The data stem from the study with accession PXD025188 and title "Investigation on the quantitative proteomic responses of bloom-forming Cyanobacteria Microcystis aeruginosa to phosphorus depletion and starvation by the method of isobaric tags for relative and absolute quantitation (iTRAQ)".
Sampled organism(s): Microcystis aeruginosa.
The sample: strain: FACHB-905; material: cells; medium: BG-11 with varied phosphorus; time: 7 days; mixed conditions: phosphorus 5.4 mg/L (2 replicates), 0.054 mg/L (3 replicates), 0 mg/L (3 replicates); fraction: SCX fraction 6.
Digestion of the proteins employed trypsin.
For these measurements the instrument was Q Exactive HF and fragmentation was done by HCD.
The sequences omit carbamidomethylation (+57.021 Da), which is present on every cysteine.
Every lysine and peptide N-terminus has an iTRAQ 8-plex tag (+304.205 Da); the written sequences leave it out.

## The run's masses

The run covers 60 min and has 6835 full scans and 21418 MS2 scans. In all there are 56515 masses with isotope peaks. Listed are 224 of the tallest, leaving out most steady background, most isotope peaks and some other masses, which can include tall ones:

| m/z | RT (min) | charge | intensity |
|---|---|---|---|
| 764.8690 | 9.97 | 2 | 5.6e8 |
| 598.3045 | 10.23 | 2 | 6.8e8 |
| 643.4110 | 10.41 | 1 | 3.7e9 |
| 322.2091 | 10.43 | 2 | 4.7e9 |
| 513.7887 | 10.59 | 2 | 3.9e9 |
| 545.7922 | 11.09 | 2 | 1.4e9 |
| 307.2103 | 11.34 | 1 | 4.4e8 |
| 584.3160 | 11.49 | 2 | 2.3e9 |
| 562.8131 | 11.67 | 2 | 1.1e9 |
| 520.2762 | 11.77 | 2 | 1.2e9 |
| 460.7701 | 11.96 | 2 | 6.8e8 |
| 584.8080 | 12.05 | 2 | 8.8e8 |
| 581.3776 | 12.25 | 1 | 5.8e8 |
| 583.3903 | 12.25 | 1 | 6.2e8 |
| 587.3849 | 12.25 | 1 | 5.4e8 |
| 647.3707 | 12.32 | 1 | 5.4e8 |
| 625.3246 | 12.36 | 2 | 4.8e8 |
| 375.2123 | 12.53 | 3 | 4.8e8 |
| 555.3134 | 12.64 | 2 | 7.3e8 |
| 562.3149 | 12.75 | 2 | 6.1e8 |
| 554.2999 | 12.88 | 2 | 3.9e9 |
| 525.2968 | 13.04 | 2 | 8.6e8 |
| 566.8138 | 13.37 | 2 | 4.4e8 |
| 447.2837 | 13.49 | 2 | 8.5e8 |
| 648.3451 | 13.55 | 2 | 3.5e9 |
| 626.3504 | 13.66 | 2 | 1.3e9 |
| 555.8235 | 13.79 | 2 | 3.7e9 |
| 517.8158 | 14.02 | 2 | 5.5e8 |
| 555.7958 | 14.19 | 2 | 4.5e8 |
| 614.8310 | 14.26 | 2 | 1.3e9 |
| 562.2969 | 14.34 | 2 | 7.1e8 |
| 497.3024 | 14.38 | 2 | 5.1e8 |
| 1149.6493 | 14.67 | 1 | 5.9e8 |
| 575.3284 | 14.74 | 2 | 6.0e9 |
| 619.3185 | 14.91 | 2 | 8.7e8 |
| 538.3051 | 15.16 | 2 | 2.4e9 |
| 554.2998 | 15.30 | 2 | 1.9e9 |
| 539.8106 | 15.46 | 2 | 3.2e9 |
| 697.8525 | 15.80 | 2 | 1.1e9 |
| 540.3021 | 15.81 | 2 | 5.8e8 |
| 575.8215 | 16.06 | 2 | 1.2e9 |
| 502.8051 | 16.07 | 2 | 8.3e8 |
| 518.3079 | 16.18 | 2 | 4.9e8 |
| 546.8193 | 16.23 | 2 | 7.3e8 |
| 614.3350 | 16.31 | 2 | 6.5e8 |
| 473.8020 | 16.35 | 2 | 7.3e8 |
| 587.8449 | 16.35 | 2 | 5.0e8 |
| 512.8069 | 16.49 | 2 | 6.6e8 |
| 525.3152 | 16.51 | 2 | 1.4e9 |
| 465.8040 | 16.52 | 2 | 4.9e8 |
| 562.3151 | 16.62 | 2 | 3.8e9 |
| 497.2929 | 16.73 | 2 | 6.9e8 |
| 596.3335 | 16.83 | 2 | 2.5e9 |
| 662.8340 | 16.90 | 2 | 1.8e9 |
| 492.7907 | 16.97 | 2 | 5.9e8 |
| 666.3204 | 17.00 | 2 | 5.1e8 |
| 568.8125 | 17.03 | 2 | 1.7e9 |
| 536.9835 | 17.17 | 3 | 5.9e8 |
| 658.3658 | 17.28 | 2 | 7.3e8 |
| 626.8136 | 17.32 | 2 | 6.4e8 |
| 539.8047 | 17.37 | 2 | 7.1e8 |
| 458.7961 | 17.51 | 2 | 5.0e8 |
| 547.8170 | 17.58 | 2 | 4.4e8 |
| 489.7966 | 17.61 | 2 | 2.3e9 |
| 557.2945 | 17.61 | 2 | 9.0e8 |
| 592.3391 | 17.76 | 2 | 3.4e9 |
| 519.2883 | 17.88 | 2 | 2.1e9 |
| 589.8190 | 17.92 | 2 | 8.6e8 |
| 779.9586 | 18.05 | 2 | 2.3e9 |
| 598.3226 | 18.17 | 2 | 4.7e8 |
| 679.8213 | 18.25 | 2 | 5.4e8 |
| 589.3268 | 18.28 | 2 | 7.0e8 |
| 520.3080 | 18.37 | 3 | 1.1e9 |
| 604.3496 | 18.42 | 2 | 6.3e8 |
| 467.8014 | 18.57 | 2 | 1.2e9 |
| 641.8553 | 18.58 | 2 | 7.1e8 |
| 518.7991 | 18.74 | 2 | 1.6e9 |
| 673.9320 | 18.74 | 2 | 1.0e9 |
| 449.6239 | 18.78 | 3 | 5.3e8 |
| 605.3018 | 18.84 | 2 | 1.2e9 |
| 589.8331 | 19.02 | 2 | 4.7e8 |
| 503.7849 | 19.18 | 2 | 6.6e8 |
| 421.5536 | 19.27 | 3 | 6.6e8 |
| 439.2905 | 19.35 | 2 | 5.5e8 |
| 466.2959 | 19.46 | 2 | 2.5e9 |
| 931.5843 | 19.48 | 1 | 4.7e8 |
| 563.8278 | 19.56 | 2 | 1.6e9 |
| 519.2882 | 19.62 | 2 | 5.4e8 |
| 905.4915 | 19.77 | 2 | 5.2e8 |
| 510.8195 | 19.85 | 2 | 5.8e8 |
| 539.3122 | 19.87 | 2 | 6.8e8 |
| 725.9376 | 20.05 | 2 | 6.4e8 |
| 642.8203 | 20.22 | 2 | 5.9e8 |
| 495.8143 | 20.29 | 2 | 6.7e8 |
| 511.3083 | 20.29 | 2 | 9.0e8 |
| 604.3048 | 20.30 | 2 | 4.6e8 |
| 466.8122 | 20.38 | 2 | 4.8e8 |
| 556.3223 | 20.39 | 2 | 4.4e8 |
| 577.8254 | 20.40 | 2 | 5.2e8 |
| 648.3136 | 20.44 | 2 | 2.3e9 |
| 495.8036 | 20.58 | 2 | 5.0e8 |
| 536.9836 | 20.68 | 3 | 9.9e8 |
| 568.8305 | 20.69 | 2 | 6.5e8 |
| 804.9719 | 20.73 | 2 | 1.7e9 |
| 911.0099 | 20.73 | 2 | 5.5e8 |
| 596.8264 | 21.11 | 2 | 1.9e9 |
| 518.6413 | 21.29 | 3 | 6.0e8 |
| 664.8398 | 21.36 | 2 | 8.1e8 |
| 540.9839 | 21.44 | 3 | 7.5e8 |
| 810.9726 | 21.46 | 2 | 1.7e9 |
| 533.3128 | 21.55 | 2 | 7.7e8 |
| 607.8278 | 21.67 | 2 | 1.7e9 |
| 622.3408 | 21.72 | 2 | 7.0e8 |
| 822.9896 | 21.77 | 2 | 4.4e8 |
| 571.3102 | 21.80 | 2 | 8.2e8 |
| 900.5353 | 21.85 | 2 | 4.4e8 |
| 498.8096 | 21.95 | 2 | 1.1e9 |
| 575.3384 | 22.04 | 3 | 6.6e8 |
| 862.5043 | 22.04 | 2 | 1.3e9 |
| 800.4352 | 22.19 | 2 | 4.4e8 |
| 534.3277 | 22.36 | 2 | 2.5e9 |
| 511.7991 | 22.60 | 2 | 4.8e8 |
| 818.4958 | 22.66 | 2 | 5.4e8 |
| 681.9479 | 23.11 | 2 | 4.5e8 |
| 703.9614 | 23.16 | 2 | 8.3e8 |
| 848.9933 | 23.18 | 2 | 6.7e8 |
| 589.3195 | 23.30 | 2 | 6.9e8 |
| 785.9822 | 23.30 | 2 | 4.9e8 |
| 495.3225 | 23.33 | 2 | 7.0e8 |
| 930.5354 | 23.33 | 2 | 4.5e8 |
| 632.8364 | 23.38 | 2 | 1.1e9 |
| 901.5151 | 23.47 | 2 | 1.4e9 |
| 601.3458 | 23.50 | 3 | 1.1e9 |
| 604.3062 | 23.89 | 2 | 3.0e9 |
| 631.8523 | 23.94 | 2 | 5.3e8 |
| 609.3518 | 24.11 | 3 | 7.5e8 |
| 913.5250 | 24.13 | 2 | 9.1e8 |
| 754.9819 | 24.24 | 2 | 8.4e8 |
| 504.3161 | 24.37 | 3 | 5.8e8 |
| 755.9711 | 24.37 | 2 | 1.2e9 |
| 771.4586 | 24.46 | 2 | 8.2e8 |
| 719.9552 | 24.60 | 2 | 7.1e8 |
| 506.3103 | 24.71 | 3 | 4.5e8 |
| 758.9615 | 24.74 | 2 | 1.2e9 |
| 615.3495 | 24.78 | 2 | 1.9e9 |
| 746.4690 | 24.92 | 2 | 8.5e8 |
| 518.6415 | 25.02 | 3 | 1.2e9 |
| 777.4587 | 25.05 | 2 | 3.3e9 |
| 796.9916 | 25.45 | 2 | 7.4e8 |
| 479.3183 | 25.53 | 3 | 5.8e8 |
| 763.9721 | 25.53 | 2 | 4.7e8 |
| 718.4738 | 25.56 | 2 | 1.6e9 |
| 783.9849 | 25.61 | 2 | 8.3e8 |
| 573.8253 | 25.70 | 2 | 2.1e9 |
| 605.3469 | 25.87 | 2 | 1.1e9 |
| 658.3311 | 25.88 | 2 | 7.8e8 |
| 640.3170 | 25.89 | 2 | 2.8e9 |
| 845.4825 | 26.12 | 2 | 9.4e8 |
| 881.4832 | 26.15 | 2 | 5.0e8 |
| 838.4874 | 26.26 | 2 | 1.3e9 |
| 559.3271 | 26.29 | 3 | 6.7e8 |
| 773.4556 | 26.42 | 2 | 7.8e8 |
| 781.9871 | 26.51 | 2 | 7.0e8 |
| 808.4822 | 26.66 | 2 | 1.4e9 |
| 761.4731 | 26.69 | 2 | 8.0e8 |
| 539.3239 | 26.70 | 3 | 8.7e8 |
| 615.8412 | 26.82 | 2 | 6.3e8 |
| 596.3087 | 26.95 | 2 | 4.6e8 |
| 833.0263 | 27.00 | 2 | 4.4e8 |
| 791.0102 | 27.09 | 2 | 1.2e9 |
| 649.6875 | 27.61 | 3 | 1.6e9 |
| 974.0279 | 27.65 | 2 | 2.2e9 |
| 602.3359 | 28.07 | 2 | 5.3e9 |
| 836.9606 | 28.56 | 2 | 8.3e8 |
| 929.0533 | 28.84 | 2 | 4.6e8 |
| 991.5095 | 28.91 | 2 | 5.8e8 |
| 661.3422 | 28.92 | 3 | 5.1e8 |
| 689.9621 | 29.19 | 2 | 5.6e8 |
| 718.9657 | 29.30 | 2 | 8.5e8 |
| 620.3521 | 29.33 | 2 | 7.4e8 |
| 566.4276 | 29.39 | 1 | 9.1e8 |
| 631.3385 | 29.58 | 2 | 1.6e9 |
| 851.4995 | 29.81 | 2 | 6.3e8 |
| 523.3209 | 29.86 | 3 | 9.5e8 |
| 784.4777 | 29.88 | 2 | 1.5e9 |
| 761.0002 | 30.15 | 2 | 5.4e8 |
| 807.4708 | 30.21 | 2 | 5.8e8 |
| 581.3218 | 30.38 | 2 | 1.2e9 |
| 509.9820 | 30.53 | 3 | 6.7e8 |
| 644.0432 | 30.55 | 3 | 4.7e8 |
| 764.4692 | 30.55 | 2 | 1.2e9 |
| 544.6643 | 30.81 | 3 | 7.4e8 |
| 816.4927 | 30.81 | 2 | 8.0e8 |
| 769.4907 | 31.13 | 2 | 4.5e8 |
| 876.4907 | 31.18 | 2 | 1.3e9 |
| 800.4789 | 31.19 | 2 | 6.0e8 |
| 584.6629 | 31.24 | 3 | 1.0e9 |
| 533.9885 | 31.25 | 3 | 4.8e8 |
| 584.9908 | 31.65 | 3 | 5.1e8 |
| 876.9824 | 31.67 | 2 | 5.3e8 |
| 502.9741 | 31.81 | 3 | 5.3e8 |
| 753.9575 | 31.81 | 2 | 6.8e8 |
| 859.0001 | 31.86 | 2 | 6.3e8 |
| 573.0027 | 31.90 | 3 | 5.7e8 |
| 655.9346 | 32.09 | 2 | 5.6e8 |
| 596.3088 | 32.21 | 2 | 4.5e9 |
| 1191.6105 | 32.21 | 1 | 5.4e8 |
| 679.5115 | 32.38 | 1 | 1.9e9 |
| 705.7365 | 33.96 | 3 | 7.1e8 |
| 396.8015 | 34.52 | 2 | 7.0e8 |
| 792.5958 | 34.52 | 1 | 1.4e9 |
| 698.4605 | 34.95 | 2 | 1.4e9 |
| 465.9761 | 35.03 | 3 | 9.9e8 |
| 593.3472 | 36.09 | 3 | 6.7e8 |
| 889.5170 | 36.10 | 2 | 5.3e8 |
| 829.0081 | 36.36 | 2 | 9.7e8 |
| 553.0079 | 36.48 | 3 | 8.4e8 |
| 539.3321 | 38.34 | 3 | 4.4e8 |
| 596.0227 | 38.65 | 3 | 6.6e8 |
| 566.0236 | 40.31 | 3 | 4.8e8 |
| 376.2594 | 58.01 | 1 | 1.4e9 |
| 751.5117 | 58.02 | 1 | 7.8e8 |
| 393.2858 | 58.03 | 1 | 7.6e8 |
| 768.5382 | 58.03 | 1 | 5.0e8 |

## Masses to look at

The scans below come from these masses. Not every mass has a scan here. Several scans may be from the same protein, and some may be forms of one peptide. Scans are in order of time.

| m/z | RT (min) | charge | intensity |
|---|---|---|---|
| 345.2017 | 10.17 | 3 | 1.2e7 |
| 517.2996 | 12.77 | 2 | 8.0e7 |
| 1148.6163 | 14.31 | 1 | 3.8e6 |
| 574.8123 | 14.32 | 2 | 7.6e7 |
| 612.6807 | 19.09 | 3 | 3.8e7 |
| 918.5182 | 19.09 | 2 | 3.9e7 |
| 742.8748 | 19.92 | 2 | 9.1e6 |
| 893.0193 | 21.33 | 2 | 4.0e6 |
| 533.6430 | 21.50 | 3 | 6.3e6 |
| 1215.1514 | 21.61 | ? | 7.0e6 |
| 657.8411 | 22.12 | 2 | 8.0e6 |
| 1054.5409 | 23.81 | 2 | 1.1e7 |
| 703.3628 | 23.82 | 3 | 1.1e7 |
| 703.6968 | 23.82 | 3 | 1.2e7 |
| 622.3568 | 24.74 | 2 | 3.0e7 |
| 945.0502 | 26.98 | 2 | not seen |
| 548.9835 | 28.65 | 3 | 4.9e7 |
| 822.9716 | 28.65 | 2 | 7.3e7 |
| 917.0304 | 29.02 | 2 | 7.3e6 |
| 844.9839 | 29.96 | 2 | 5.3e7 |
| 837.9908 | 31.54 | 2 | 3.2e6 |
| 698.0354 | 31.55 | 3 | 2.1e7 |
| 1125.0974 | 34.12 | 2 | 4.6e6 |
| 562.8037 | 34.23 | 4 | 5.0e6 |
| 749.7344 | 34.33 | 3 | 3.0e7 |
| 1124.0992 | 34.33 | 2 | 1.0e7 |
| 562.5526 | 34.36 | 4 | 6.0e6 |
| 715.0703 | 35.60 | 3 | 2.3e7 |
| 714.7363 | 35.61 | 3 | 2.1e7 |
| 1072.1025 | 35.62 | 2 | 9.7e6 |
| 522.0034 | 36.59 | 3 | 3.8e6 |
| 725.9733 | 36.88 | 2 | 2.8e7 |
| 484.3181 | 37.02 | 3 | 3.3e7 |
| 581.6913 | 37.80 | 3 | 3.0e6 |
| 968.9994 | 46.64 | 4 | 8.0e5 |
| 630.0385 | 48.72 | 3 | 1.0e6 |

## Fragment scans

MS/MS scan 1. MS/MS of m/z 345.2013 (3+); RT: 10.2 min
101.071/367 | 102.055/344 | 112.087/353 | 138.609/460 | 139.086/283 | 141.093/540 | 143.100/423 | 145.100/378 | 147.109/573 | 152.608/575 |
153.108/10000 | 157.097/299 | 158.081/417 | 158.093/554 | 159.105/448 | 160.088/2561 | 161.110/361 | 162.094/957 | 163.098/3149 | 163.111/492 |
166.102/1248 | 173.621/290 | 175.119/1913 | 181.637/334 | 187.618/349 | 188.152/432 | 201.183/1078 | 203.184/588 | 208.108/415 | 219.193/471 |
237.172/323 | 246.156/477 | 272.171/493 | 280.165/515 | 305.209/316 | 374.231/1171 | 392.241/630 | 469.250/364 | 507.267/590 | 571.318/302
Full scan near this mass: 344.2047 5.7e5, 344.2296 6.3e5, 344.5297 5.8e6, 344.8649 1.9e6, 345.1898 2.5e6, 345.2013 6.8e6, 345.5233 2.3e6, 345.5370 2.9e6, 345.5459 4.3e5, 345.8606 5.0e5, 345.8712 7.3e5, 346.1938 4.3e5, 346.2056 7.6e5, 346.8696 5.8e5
Ions assigned: 175.119 y1 | 392.241 b1 | 158.093 y1-NH3 | 272.171 y2 | 112.087 imm R-NH3
Proposed peptide: SVSSPPR (25%); or SALADPR (10%)

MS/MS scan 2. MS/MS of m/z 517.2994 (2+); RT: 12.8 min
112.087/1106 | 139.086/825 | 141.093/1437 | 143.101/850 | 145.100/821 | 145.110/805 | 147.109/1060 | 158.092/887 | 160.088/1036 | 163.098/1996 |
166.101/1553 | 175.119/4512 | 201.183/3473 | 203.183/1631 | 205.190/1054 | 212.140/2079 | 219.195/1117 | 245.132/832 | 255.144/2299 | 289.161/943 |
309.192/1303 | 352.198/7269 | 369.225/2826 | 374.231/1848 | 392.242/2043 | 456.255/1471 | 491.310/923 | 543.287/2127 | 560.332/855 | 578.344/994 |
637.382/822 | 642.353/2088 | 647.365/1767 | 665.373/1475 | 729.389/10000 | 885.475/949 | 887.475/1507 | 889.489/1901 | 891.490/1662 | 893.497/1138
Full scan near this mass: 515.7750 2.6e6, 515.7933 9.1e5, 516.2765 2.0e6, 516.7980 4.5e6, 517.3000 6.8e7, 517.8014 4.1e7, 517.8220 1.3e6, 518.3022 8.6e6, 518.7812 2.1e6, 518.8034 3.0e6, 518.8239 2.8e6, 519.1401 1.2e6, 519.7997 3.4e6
Ions assigned: 352.198 y3-NH3 | 175.119 y1 | 369.225 y3 | 255.144 y2-NH3 | 543.287 y5 | 642.353 y6 | 392.242 b1 | 647.365 b4-H2O | 665.373 b4 | 456.255 y4 | 112.087 imm R-NH3 | 578.344 b3 | 491.310 b2 | 158.092 y1-NH3 | 560.332 b3-H2O | 637.382 a4
Proposed peptide: SVSSPPR (80%)

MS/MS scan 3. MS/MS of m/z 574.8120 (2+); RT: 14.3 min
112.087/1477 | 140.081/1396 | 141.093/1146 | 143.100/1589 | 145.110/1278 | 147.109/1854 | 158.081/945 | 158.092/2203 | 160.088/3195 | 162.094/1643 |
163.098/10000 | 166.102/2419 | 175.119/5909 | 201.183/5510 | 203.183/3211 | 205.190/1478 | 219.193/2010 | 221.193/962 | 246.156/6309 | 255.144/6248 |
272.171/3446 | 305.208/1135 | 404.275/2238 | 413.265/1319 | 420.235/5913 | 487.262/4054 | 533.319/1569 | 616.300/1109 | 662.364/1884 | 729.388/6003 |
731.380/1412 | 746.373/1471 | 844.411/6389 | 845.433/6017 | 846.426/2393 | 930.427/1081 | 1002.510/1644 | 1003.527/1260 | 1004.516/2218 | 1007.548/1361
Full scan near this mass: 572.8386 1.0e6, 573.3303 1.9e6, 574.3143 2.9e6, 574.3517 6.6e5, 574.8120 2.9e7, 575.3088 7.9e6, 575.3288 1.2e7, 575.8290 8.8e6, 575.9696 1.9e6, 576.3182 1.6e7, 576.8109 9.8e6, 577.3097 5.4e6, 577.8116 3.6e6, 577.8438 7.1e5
Ions assigned: 255.144 y2-NH3 | 729.388 y6 | 420.235 b1 | 175.119 y1 | 487.262 y4 | 272.171 y2 | 158.092 y1-NH3 | 662.364 b3 | 533.319 b2 | 112.087 imm R-NH3 | 731.380 b4-H2O | 616.300 y5
Proposed peptide: DLESQPR (98%)

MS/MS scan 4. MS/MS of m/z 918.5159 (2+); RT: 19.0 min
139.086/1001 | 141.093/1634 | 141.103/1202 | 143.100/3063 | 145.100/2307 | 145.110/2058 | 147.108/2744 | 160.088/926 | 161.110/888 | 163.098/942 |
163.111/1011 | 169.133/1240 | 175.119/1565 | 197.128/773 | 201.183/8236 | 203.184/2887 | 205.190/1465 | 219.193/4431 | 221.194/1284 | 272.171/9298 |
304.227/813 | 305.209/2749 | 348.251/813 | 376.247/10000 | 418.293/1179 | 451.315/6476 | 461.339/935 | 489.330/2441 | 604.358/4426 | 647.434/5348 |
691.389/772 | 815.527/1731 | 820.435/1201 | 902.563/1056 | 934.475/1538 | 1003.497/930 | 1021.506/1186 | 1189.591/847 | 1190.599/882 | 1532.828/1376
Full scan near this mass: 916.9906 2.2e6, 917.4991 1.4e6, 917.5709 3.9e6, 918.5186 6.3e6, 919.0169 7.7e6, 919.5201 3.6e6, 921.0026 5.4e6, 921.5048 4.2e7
Ions assigned: 376.247 b1 | 451.315 y1 | 647.434 y3 | 604.358 b3 | 305.209 tag ion | 489.330 b2 | 815.527 y5 | 934.475 b6 | 169.133 internal PV-CO | 820.435 b5 | 1021.506 b7 | 902.563 y6 | 461.339 a2 | 1003.497 b7-H2O | 1190.599 b9+i | 1189.591 b9 | 348.251 a1 | 197.128 internal PV | 691.389 b4
Proposed peptide: AIDSENSPAPVK (99%)

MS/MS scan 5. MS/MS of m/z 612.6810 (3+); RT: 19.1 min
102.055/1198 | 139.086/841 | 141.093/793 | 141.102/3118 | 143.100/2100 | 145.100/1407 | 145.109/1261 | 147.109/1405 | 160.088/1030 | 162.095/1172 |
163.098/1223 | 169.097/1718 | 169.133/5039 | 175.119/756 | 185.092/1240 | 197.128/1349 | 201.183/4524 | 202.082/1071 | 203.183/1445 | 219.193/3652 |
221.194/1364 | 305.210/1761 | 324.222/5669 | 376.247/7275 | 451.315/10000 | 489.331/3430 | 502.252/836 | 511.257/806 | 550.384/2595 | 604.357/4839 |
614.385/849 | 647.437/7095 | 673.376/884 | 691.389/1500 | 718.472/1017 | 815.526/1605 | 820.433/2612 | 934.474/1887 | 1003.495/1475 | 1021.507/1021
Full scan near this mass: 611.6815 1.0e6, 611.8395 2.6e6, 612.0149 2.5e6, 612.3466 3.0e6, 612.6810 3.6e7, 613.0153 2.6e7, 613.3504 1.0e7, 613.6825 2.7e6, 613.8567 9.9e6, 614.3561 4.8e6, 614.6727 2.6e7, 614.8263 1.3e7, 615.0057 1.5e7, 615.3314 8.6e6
The same neutral mass as scan 4, in a different charge state and at about the same time. The peaks in common include scan 4's b3, b4, b5, b6, b7, y1, y3 and y5.
Ions assigned: 451.315 y1 | 376.247 b1 | 647.437 y3 | 324.222 y3²⁺ | 169.133 internal PV-CO | 604.357 b3 | 489.331 b2 | 141.102 internal PA-CO | 820.433 b5 | 550.384 y2 | 934.474 b6 | 305.210 tag ion | 169.097 internal PA | 815.526 y5 | 691.389 b4 | 1003.495 b7-H2O | 197.128 internal PV | 185.092 internal SP | 102.055 imm E | 202.082 internal NS | 1021.507 b7 | 718.472 y4 | 673.376 b4-H2O
Proposed peptide: AIDSENSPAPVK (99%)

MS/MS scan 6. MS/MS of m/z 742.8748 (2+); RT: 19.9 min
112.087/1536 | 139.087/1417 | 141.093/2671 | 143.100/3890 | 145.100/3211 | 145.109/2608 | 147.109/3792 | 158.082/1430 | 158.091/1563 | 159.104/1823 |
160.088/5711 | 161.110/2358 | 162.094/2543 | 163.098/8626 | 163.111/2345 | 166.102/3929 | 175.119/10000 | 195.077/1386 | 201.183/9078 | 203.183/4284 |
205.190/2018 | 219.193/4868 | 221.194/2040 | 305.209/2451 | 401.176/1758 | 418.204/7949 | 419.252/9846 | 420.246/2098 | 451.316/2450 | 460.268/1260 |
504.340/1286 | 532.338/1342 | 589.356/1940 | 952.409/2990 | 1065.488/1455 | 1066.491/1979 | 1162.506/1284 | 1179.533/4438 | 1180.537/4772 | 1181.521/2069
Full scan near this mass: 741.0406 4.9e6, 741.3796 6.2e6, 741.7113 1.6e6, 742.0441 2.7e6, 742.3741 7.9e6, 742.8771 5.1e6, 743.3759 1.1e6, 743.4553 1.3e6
Ions assigned: 175.119 y1 | 419.252 b1 | 418.204 y3 | 952.409 y8 | 1066.491 y9+i | 589.356 b3 | 401.176 y3-NH3 | 158.091 y1-NH3 | 112.087 imm R-NH3 | 1065.488 y9 | 532.338 b2 | 504.340 a2
Proposed peptide: NLGFTNDNER at M+1 (99%)

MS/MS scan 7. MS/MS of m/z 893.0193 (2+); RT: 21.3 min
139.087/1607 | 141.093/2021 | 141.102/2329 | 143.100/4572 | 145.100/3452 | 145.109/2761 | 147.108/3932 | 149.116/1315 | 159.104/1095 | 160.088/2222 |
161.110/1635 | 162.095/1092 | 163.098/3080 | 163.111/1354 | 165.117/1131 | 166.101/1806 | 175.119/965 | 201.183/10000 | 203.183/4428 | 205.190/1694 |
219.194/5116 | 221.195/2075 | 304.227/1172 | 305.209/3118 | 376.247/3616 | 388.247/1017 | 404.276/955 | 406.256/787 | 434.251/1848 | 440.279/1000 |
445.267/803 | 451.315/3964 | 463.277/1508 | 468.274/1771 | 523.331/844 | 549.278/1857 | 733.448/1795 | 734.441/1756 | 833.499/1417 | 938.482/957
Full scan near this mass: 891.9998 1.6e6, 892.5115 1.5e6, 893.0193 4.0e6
Ions assigned: 451.315 y1 | 376.247 b1 | 305.209 tag ion | 733.448 y4 | 463.277 b2 | 938.482 b7 | 445.267 b2-H2O
Proposed peptide: ASPTGGYLPNAK at M+1 (70%)

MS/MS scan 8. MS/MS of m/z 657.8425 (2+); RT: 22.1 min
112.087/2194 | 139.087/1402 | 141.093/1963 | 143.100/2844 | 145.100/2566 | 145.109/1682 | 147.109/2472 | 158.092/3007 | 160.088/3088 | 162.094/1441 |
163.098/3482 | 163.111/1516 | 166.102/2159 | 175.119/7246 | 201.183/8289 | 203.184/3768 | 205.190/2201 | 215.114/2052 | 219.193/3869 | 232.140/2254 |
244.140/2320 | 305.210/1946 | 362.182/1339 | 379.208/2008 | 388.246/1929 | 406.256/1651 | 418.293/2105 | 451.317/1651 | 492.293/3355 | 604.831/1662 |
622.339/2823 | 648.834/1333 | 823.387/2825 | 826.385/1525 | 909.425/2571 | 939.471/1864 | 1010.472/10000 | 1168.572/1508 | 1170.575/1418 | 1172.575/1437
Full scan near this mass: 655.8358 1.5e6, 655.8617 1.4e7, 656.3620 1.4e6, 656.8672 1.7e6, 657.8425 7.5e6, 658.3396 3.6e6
Ions assigned: 175.119 y1 | 492.293 y4 | 158.092 y1-NH3 | 823.387 b4 | 909.425 y7 | 232.140 y2 | 112.087 imm R-NH3 | 215.114 y2-NH3 | 379.208 y3 | 305.210 tag ion | 406.256 b1 | 362.182 y3-NH3 | 648.834 prec-H2O²⁺
Proposed peptide: TCQELFGR (99%)

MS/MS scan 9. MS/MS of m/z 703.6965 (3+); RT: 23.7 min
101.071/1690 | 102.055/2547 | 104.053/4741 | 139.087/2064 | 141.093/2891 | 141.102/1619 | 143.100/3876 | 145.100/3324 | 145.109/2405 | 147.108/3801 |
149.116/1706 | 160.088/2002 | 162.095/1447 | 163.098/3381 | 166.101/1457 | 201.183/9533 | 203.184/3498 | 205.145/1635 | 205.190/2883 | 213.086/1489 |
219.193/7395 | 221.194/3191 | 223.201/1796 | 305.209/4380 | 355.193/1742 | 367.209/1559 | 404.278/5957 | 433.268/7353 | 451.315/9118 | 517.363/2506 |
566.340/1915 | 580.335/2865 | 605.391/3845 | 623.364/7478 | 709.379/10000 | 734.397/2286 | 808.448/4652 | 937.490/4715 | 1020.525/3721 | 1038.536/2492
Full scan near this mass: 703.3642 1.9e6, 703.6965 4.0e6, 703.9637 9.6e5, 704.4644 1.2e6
Ions assigned: 709.379 b3 | 451.315 y1 | 623.364 y3 | 433.268 b1 | 104.053 imm M | 937.490 b5 | 808.448 b4 | 305.209 tag ion | 1020.525 b6-H2O | 580.335 b2 | 102.055 imm E | 1038.536 b6 | 734.397 y4-NH3 | 566.340 y2 | 101.071 imm Q | 367.209 y4-H2O²⁺
Proposed peptide: QFEVETMSTQGDK at M+1 (99%)

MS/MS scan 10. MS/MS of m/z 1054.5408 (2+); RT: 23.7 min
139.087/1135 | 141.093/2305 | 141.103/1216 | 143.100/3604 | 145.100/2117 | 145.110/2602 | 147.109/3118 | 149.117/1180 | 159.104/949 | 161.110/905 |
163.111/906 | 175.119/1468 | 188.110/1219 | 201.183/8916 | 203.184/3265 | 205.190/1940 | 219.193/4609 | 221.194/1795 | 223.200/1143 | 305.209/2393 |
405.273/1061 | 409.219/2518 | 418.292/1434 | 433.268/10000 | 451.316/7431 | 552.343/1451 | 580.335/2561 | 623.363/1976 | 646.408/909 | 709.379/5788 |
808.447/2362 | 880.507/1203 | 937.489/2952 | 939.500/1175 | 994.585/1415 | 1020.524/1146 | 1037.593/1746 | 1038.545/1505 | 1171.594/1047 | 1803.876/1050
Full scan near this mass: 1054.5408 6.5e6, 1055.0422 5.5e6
Ions assigned: 433.268 b1 | 451.316 y1 | 709.379 b3 | 937.489 b5 | 580.335 b2 | 305.209 tag ion | 808.447 b4 | 623.363 y3 | 1038.545 b6 | 552.343 a2 | 939.500 y6 | 1020.524 b6-H2O | 405.273 a1 | 1171.594 y8
Proposed peptide: QFEVETMSTQGDK (99%)

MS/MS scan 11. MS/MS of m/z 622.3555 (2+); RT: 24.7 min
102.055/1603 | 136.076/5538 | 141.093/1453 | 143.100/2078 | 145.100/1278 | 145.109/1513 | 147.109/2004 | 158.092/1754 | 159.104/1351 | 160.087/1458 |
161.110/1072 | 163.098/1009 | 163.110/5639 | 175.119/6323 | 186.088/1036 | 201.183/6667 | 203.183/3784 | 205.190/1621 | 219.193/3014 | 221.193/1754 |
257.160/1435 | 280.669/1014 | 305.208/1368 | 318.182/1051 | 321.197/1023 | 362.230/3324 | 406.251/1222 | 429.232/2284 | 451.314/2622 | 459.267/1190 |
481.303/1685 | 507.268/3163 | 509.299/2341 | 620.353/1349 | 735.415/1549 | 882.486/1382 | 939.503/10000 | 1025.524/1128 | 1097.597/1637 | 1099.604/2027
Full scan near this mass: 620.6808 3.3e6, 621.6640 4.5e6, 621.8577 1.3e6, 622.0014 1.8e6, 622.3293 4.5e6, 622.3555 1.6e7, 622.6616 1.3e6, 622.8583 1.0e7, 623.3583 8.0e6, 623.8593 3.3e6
Ions assigned: 175.119 y1 | 136.076 imm Y | 362.230 b1 | 509.299 b2 | 158.092 y1-NH3 | 481.303 a2 | 735.415 y6 | 257.160 y2-NH3 | 882.486 y7 | 459.267 y4
Proposed peptide: GFLYGQVR (95%)

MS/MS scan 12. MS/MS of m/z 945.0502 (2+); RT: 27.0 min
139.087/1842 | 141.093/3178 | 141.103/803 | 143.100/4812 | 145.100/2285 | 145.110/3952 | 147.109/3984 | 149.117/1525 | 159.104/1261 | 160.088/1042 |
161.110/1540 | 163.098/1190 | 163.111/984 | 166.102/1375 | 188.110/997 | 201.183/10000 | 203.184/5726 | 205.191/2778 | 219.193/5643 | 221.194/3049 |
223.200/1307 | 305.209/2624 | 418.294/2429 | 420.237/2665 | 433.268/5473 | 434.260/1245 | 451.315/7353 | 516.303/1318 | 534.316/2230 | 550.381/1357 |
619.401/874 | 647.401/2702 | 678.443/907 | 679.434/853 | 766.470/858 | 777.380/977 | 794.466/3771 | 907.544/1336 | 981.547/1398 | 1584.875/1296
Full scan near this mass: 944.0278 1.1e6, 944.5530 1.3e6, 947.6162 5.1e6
Ions assigned: 451.315 y1 | 433.268 b1 | 794.466 b4 | 647.401 b3 | 305.209 tag ion | 534.316 b2 | 981.547 y7 | 550.381 y2 | 907.544 b5 | 516.303 b2-H2O | 678.443 y4 | 619.401 a3 | 766.470 a4
Proposed peptide: QTLFISSEGAVK at M+1 (99%)

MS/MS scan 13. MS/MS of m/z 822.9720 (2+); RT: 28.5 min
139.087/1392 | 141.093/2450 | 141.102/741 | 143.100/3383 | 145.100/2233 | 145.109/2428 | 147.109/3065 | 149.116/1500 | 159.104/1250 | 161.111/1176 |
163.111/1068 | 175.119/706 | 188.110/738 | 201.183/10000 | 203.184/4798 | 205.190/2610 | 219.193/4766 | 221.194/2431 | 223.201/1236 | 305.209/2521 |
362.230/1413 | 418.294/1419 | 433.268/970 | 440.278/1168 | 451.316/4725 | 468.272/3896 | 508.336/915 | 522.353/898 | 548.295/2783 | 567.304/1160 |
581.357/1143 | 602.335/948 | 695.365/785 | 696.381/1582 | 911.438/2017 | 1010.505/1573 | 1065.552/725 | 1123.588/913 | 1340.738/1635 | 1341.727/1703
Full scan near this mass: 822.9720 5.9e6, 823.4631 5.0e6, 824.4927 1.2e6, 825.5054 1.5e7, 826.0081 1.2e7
Ions assigned: 451.316 y1 | 548.295 b3 | 305.209 tag ion | 911.438 b6 | 1010.505 b7 | 362.230 b1 | 433.268 b2 | 1123.588 b8 | 522.353 y2 | 695.365 b4
Proposed peptide: GADFSEVLAK (99%)

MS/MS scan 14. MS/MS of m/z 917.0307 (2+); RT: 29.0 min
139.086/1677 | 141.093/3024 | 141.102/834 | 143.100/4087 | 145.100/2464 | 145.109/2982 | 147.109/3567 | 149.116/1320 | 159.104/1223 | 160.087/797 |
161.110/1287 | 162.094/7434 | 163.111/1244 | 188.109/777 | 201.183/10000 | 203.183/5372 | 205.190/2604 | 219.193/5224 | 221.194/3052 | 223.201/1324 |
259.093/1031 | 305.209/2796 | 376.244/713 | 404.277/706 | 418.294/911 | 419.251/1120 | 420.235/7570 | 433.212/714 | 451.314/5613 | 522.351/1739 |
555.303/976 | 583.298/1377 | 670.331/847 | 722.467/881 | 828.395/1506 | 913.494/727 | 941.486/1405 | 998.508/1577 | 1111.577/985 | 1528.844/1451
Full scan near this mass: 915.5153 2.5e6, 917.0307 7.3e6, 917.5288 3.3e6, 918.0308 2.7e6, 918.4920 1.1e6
Ions assigned: 420.235 b1 | 451.314 y1 | 305.209 tag ion | 522.351 y2 | 998.508 b7 | 828.395 b5 | 941.486 b6 | 583.298 b2 | 1111.577 b8 | 555.303 a2 | 722.467 y4 | 670.331 b3
Proposed peptide: DYSTGLGLSIAK (99%)

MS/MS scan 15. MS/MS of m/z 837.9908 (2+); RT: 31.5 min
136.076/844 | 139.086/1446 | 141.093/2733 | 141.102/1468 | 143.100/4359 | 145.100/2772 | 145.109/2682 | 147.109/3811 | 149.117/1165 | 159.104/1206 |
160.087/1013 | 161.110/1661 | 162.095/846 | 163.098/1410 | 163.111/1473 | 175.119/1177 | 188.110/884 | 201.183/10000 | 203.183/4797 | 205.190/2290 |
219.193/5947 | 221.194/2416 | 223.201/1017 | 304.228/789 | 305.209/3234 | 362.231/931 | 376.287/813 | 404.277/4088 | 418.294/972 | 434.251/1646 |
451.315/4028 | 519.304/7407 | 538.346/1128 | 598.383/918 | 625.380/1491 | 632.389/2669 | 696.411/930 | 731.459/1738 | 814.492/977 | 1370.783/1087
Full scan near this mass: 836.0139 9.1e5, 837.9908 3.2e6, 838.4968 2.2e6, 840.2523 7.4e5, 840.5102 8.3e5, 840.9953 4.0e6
Ions assigned: 519.304 b2 | 404.277 b1 | 451.315 y1 | 305.209 tag ion | 632.389 b3 | 731.459 b4 | 625.380 y3 | 538.346 y2 | 814.492 b5-H2O | 696.411 y4 | 376.287 a1
Proposed peptide: VDIVTFASSK (99%)

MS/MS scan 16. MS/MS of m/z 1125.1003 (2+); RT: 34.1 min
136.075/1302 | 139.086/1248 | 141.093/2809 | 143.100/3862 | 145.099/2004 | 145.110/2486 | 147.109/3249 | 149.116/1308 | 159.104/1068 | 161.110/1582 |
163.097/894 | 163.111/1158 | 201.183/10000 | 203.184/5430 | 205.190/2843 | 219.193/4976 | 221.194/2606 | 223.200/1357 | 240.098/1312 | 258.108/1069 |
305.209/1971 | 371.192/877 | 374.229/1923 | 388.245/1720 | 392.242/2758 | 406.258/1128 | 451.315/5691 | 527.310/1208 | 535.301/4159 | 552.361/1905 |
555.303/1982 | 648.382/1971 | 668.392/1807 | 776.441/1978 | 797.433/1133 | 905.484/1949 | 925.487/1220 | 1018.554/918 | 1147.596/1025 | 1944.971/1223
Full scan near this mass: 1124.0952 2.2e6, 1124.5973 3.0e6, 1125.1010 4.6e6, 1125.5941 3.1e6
Ions assigned: 451.315 y1 | 392.242 b1 | 555.303 b2 | 305.209 tag ion | 668.392 b3 | 136.075 imm Y | 925.487 b5 | 527.310 a2 | 797.433 b4
Proposed peptide: SYLEQTLEQEAAEK at M+2 (85%)

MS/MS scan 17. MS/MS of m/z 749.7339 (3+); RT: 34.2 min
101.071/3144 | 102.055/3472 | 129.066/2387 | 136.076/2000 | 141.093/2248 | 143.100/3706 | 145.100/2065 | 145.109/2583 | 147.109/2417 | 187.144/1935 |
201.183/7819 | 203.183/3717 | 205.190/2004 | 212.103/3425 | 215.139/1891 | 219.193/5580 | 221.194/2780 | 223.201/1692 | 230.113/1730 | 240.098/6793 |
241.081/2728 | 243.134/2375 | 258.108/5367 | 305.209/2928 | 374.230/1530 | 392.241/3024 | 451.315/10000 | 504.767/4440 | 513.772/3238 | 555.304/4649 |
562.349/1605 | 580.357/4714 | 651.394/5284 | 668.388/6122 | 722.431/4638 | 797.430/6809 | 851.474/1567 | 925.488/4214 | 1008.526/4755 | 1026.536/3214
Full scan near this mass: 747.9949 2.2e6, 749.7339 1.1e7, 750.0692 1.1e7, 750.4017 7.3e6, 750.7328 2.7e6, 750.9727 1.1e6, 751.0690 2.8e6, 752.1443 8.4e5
Ions assigned: 451.315 y1 | 797.430 b4 | 240.098 internal EQ-H2O | 668.388 b3 | 258.108 internal EQ | 651.394 y3 | 1008.526 b6-H2O | 580.357 y2 | 555.304 b2 | 722.431 y4 | 925.488 b5 | 102.055 imm E | 212.103 internal QT-H2O | 1026.536 b6 | 101.071 imm Q | 392.241 b1 | 305.209 tag ion | 243.134 internal LE | 136.076 imm Y | 187.144 internal TL-CO | 215.139 internal TL | 230.113 internal QT | 562.349 y2-H2O | 851.474 y5
Proposed peptide: SYLEQTLEQEAAEK (99%)

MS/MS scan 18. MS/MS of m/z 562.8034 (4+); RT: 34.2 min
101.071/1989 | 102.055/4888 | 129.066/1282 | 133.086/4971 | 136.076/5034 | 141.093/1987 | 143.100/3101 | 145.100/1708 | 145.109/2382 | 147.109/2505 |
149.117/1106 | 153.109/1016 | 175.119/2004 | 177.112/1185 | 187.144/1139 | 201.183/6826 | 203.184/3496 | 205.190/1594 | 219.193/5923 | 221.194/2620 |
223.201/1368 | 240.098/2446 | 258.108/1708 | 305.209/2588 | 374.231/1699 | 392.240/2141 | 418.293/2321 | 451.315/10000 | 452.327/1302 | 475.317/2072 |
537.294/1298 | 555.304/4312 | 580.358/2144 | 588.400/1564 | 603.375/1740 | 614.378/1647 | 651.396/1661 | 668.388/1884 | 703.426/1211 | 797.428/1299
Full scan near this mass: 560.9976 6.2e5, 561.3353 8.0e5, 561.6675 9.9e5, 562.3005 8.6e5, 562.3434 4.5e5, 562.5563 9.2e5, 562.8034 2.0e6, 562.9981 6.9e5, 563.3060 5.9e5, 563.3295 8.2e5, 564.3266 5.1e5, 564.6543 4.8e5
Ions assigned: 451.315 y1 | 136.076 imm Y | 102.055 imm E | 555.304 b2 | 305.209 tag ion | 580.358 y2 | 392.240 b1 | 101.071 imm Q | 668.388 b3 | 651.396 y3 | 797.428 b4 | 537.294 b2-H2O
Proposed peptide: SYLEQTLEQEAAEK at M+1 (98%)

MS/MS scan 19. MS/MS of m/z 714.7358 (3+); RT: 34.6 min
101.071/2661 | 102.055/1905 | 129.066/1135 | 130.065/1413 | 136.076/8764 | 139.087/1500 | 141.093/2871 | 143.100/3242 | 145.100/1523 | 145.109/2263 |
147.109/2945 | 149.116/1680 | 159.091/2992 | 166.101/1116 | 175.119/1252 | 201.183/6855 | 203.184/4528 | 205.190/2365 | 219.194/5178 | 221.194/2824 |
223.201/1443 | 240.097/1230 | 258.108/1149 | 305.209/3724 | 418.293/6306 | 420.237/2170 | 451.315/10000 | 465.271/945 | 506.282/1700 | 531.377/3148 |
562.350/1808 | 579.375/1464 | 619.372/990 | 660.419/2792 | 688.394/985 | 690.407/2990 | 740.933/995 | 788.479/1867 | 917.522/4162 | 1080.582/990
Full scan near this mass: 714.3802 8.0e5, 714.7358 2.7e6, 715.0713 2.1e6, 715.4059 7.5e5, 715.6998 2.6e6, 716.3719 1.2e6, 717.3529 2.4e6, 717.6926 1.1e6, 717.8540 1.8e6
Ions assigned: 451.315 y1 | 136.076 imm Y | 418.293 b1 | 917.522 b5 | 305.209 tag ion | 531.377 b2 | 690.407 y3-NH3 | 660.419 b3 | 101.071 imm Q | 102.055 imm E | 788.479 b4 | 562.350 y2-NH3 | 579.375 y2 | 240.097 internal EQ-H2O | 258.108 internal EQ | 1080.582 b6
Proposed peptide: ILEQEYQNLQQK (99%)

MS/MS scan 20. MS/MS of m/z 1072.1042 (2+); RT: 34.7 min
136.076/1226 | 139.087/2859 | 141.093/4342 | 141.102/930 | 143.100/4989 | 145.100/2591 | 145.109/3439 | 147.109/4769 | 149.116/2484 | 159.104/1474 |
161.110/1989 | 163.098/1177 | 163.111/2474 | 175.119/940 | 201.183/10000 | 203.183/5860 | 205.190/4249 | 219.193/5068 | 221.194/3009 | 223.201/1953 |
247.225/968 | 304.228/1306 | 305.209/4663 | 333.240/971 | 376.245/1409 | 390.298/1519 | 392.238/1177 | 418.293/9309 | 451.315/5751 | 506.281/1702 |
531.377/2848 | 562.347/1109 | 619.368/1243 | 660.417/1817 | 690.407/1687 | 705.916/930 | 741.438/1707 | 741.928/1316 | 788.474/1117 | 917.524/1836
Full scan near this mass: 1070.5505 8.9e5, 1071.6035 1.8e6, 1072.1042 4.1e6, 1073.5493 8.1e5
Ions assigned: 418.293 b1 | 451.315 y1 | 305.209 tag ion | 531.377 b2 | 917.524 b5 | 660.417 b3 | 690.407 y3-NH3 | 390.298 a1 | 136.076 imm Y | 788.474 b4 | 562.347 y2-NH3
Proposed peptide: ILEQEYQNLQQK at M+1 (98%)

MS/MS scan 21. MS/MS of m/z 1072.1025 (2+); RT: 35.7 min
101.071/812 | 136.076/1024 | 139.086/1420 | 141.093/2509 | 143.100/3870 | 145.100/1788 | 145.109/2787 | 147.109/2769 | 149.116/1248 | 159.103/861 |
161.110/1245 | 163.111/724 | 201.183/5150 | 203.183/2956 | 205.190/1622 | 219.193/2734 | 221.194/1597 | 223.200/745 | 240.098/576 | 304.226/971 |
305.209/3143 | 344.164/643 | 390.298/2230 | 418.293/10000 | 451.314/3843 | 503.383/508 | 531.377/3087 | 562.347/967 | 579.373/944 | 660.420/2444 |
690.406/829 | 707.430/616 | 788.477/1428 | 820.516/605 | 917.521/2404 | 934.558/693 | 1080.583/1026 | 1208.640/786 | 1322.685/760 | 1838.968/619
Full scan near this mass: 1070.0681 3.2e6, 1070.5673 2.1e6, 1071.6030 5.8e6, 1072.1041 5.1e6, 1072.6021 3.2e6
Ions assigned: 418.293 b1 | 451.314 y1 | 305.209 tag ion | 531.377 b2 | 660.420 b3 | 917.521 b5 | 390.298 a1 | 788.477 b4 | 1080.583 b6 | 136.076 imm Y | 562.347 y2-NH3 | 579.373 y2 | 690.406 y3-NH3 | 101.071 imm Q | 1208.640 b7 | 1322.685 b8 | 934.558 y5 | 707.430 y3 | 820.516 y4 | 503.383 a2
Proposed peptide: ILEQEYQNLQQK at M+1 (99%)

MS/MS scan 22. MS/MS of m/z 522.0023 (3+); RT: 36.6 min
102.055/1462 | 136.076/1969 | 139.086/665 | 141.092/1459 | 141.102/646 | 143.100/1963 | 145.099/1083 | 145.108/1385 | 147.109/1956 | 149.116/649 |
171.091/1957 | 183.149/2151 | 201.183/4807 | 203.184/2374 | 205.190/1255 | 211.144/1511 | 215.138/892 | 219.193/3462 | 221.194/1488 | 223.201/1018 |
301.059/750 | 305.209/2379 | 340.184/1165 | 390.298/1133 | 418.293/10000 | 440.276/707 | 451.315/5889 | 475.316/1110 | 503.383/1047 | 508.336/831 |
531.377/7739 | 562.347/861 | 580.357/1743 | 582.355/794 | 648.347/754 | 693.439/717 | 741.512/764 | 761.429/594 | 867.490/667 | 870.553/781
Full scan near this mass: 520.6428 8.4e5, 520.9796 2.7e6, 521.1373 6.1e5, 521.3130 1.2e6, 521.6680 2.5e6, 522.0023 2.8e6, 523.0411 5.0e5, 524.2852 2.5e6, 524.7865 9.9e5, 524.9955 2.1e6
Ions assigned: 418.293 b1 | 451.315 y1 | 305.209 tag ion | 102.055 imm E | 390.298 a1 | 870.553 b5 | 741.512 b4 | 693.439 y3
Proposed peptide: LPILEELK at M+1 (40%); or IPILEELK at M+1 (40%); or LPILELEK at M+1 (15%)

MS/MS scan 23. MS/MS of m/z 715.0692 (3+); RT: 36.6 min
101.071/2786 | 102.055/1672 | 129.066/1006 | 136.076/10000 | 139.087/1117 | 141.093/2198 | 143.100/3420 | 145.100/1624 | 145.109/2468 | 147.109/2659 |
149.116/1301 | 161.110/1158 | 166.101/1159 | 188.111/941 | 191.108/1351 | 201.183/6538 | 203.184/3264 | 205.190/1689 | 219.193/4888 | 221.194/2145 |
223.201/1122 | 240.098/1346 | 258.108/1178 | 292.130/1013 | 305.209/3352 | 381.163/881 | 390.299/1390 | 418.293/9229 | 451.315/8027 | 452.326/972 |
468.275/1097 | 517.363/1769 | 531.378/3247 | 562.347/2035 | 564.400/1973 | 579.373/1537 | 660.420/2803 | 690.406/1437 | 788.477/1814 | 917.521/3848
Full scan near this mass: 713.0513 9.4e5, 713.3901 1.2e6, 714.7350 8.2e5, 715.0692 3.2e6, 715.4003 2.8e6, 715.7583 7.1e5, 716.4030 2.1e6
Ions assigned: 136.076 imm Y | 418.293 b1 | 451.315 y1 | 917.521 b5 | 305.209 tag ion | 531.378 b2 | 660.420 b3 | 101.071 imm Q | 562.347 y2-NH3 | 788.477 b4 | 102.055 imm E | 579.373 y2 | 690.406 y3-NH3 | 390.299 a1 | 240.098 internal EQ-H2O | 258.108 internal EQ | 292.130 internal YQ
Proposed peptide: ILEQEYQNLQQK at M+1 (80%); or ILEQEYQN[Deamidated]LQQK (15%)

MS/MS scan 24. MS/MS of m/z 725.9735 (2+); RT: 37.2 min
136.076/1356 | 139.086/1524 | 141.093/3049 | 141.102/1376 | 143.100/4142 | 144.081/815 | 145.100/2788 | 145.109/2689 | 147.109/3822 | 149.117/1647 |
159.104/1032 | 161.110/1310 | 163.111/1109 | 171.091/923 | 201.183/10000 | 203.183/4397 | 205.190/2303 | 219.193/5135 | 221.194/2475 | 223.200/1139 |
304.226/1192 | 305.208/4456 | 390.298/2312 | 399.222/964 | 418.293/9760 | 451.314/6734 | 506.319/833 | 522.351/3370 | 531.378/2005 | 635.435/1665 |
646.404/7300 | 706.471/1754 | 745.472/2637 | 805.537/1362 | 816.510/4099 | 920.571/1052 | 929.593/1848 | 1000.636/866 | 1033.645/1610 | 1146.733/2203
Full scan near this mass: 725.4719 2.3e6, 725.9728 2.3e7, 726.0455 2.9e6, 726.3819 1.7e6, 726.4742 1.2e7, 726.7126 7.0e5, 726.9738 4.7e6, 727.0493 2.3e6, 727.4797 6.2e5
Ions assigned: 418.293 b1 | 646.404 b3 | 451.314 y1 | 305.208 tag ion | 816.510 b5 | 522.351 y2 | 745.472 b4 | 390.298 a1 | 531.378 b2 | 929.593 b6 | 706.471 y4 | 635.435 y3 | 1033.645 y7 | 805.537 y5 | 920.571 y6 | 399.222 internal LDVA | 1000.636 b7
Proposed peptide: ILDVALAK (99%)

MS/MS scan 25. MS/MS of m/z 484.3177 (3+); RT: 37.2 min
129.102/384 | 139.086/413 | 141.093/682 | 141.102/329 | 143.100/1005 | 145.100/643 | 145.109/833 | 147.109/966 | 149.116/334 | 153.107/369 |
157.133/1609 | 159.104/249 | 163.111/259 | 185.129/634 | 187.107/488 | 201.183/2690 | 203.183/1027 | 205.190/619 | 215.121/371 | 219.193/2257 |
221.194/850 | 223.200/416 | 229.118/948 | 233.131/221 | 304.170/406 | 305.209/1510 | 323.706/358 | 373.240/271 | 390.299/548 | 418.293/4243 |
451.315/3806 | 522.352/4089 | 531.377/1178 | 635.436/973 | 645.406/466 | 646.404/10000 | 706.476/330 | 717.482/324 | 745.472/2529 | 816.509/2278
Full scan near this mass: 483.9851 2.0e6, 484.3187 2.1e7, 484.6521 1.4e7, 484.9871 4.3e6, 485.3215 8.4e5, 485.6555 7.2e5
Same neutral mass as scan 24, in a different charge state and at about the same time. Recurring here: that scan's b2, b3, b4, b5, y1, y2, y3 and y4.
Ions assigned: 646.404 b3 | 418.293 b1 | 522.352 y2 | 451.315 y1 | 745.472 b4 | 816.509 b5 | 157.133 internal AL-CO | 305.209 tag ion | 531.377 b2 | 635.436 y3 | 229.118 internal LD | 185.129 internal AL | 390.299 a1 | 706.476 y4 | 717.482 a4
Proposed peptide: ILDVALAK (99%)

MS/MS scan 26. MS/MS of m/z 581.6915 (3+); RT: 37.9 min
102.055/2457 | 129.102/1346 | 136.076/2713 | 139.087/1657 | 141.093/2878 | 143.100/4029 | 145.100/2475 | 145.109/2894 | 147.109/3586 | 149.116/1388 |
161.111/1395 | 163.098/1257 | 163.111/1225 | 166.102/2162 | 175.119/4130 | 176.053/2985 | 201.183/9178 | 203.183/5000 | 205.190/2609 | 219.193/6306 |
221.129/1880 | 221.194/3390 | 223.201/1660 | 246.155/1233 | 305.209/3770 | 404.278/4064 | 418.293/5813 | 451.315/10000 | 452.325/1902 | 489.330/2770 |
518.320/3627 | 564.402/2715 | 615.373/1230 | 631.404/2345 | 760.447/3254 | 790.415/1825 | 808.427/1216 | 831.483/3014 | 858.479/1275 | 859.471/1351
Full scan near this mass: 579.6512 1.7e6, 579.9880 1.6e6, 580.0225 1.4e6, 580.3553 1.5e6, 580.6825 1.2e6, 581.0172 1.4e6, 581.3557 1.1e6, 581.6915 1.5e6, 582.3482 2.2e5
Ions assigned: 451.315 y1 | 404.278 b1 | 305.209 tag ion | 518.320 b2 | 760.447 b4 | 831.483 b5 | 564.402 y2 | 102.055 imm E | 631.404 b3
Proposed peptide: VNLEAVTFLK at M+1 (99%)

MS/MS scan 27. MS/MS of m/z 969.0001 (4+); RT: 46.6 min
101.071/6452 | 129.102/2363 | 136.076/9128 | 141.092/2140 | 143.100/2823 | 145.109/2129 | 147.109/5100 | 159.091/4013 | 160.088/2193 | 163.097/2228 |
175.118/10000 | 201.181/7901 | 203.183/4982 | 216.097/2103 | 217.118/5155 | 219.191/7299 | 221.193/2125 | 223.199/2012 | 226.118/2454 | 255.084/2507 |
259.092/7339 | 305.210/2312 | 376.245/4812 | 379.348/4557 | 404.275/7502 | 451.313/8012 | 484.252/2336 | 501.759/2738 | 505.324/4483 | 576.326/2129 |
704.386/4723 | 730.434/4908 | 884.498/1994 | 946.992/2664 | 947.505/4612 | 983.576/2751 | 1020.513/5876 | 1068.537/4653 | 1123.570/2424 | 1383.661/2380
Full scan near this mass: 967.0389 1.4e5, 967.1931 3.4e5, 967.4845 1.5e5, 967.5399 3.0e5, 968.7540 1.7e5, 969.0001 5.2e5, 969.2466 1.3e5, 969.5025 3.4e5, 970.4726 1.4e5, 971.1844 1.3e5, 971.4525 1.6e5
Ions assigned: 175.118 y1 | 101.071 imm Q | 1020.513 b7 | 376.245 b1 | 704.386 b4 | 946.992 y17²⁺ | 1123.570 y20-NH3²⁺ | 1383.661 b10 | 484.252 y4 | 305.210 tag ion | 576.326 b3
Proposed peptide: AAEQTSQFSEILQNQGAEVLEMPALEIRPPDR at M+1 (65%); or AAEQTSQFSEILQN[Deamidated]QGAEVLEMPALEIRPPDR (20%); or AAEQTSQFSEILQNQ[Deamidated]GAEVLEMPALEIRPPDR (5%)

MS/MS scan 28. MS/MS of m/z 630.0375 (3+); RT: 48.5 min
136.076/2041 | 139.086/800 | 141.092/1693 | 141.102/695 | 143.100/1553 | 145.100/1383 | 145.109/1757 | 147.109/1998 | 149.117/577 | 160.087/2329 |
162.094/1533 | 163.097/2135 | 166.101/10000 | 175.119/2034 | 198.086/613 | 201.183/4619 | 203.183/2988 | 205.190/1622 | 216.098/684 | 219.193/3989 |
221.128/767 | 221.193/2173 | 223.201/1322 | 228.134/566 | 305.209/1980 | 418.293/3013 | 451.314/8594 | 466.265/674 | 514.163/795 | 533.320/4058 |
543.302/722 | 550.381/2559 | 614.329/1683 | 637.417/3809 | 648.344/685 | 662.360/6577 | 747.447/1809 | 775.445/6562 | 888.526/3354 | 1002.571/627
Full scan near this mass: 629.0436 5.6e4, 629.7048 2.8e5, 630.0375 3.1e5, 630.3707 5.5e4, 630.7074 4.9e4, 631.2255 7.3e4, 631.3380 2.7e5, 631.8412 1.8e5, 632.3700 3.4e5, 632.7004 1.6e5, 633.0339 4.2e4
Ions assigned: 451.314 y1 | 662.360 b3 | 775.445 b4 | 533.320 b2 | 637.417 y3 | 888.526 b5 | 418.293 b1 | 550.381 y2 | 305.209 tag ion | 747.447 a4 | 1002.571 b6 | 228.134 internal LN
Proposed peptide: LDELLNTFSVK at M+1 (99%)

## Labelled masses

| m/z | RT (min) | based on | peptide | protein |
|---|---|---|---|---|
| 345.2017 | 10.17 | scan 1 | SVSSPPR (only a guess) | hemC, if the peptide is right |
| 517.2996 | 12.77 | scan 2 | SVSSPPR (uncertain) | hemC, if the peptide is right |
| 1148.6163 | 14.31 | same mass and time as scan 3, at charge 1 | DLESQPR | Dynamin N-terminal domain-containing protein (B0JH65) |
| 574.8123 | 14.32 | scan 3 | DLESQPR | Dynamin N-terminal domain-containing protein (B0JH65) |
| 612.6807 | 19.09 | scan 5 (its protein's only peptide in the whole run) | AIDSENSPAPVK | acsF (rests on one peptide) |
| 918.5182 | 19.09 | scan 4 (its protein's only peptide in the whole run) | AIDSENSPAPVK | acsF (rests on one peptide) |
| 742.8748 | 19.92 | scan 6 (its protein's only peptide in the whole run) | NLGFTNDNER at M+1 | Tetratricopeptide repeat protein (B0JXS7) (rests on one peptide) |
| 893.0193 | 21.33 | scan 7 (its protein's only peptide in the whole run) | ASPTGGYLPNAK at M+1 (uncertain) | Penicillin-binding protein (B0JP57), if the peptide is right (rests on one peptide) |
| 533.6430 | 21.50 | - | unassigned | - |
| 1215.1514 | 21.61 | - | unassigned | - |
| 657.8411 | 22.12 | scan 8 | TCQELFGR | hemD |
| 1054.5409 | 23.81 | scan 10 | QFEVETMSTQGDK | hemC |
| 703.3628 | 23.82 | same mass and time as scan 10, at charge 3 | QFEVETMSTQGDK | hemC |
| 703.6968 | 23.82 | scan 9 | QFEVETMSTQGDK at M+1 | hemC |
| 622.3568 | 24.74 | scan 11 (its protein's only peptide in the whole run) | GFLYGQVR | ydiU (rests on one peptide) |
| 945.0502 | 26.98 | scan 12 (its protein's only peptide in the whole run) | QTLFISSEGAVK at M+1 | Phytase-like domain-containing protein (B0JJ14) (rests on one peptide) |
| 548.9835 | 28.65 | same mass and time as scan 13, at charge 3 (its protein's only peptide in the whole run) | GADFSEVLAK | thrA (rests on one peptide) |
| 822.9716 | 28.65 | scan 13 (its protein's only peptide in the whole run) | GADFSEVLAK | thrA (rests on one peptide) |
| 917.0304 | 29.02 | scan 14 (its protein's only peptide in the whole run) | DYSTGLGLSIAK | histidine kinase (B0JY49) (rests on one peptide) |
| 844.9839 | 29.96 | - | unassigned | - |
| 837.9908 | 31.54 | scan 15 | VDIVTFASSK | hemD |
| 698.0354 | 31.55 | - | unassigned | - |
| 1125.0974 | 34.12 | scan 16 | SYLEQTLEQEAAEK at M+2 | Dynamin N-terminal domain-containing protein (B0JH65) |
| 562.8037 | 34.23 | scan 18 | SYLEQTLEQEAAEK at M+1 | Dynamin N-terminal domain-containing protein (B0JH65) |
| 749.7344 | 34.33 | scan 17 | SYLEQTLEQEAAEK | Dynamin N-terminal domain-containing protein (B0JH65) |
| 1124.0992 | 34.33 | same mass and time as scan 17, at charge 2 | SYLEQTLEQEAAEK | Dynamin N-terminal domain-containing protein (B0JH65) |
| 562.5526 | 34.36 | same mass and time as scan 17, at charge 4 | SYLEQTLEQEAAEK | Dynamin N-terminal domain-containing protein (B0JH65) |
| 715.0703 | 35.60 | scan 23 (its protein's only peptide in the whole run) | ILEQEYQNLQQK at M+1 (uncertain) | HTH cro/C1-type domain-containing protein (B0JQX3) (rests on one peptide) |
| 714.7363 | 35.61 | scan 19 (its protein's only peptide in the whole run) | ILEQEYQNLQQK | HTH cro/C1-type domain-containing protein (B0JQX3) (rests on one peptide) |
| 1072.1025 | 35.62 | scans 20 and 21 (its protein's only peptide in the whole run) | ILEQEYQNLQQK at M+1 | HTH cro/C1-type domain-containing protein (B0JQX3) (rests on one peptide) |
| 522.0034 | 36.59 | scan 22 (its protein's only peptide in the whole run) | LPILEELK at M+1 (only a guess) | Transposase (B0JKC3), if the peptide is right (rests on one peptide) |
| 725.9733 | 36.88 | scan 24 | ILDVALAK | hemC |
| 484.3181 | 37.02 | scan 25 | ILDVALAK | hemC |
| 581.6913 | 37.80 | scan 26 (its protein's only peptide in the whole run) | VNLEAVTFLK at M+1 | Phytase-like domain-containing protein (B0JJ14) (rests on one peptide) |
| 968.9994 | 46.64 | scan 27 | AAEQTSQFSEILQNQGAEVLEMPALEIRPPDR at M+1 (uncertain) | hemD |
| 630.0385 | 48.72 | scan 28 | LDELLNTFSVK at M+1 | Dynamin N-terminal domain-containing protein (B0JH65) |

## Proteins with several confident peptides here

- Scans 3, 16, 17, 18 and 28: 3 peptides of Dynamin N-terminal domain-containing protein (MAE_23950, B0JH65). These scans cover residues 468-474, 532-542 and 736-749 of its 808 residues.
- Scans 8, 15 and 27: 3 peptides of uroporphyrinogen-III C-methyltransferase (hemD, B0JGU3). These scans cover residues 257-288, 429-438 and 475-482 of its 505 residues.
- Scans 9, 10, 24 and 25: 2 peptides of Porphobilinogen deaminase (hemC, B0JSD2). These scans cover residues 39-59 of its 319 residues. Scans 1 and 2 may belong here too.
- Scans 12 and 26: 2 peptides of Phytase-like domain-containing protein (MAE_59000, B0JJ14). These scans cover residues 70-79 and 102-113 of its 346 residues.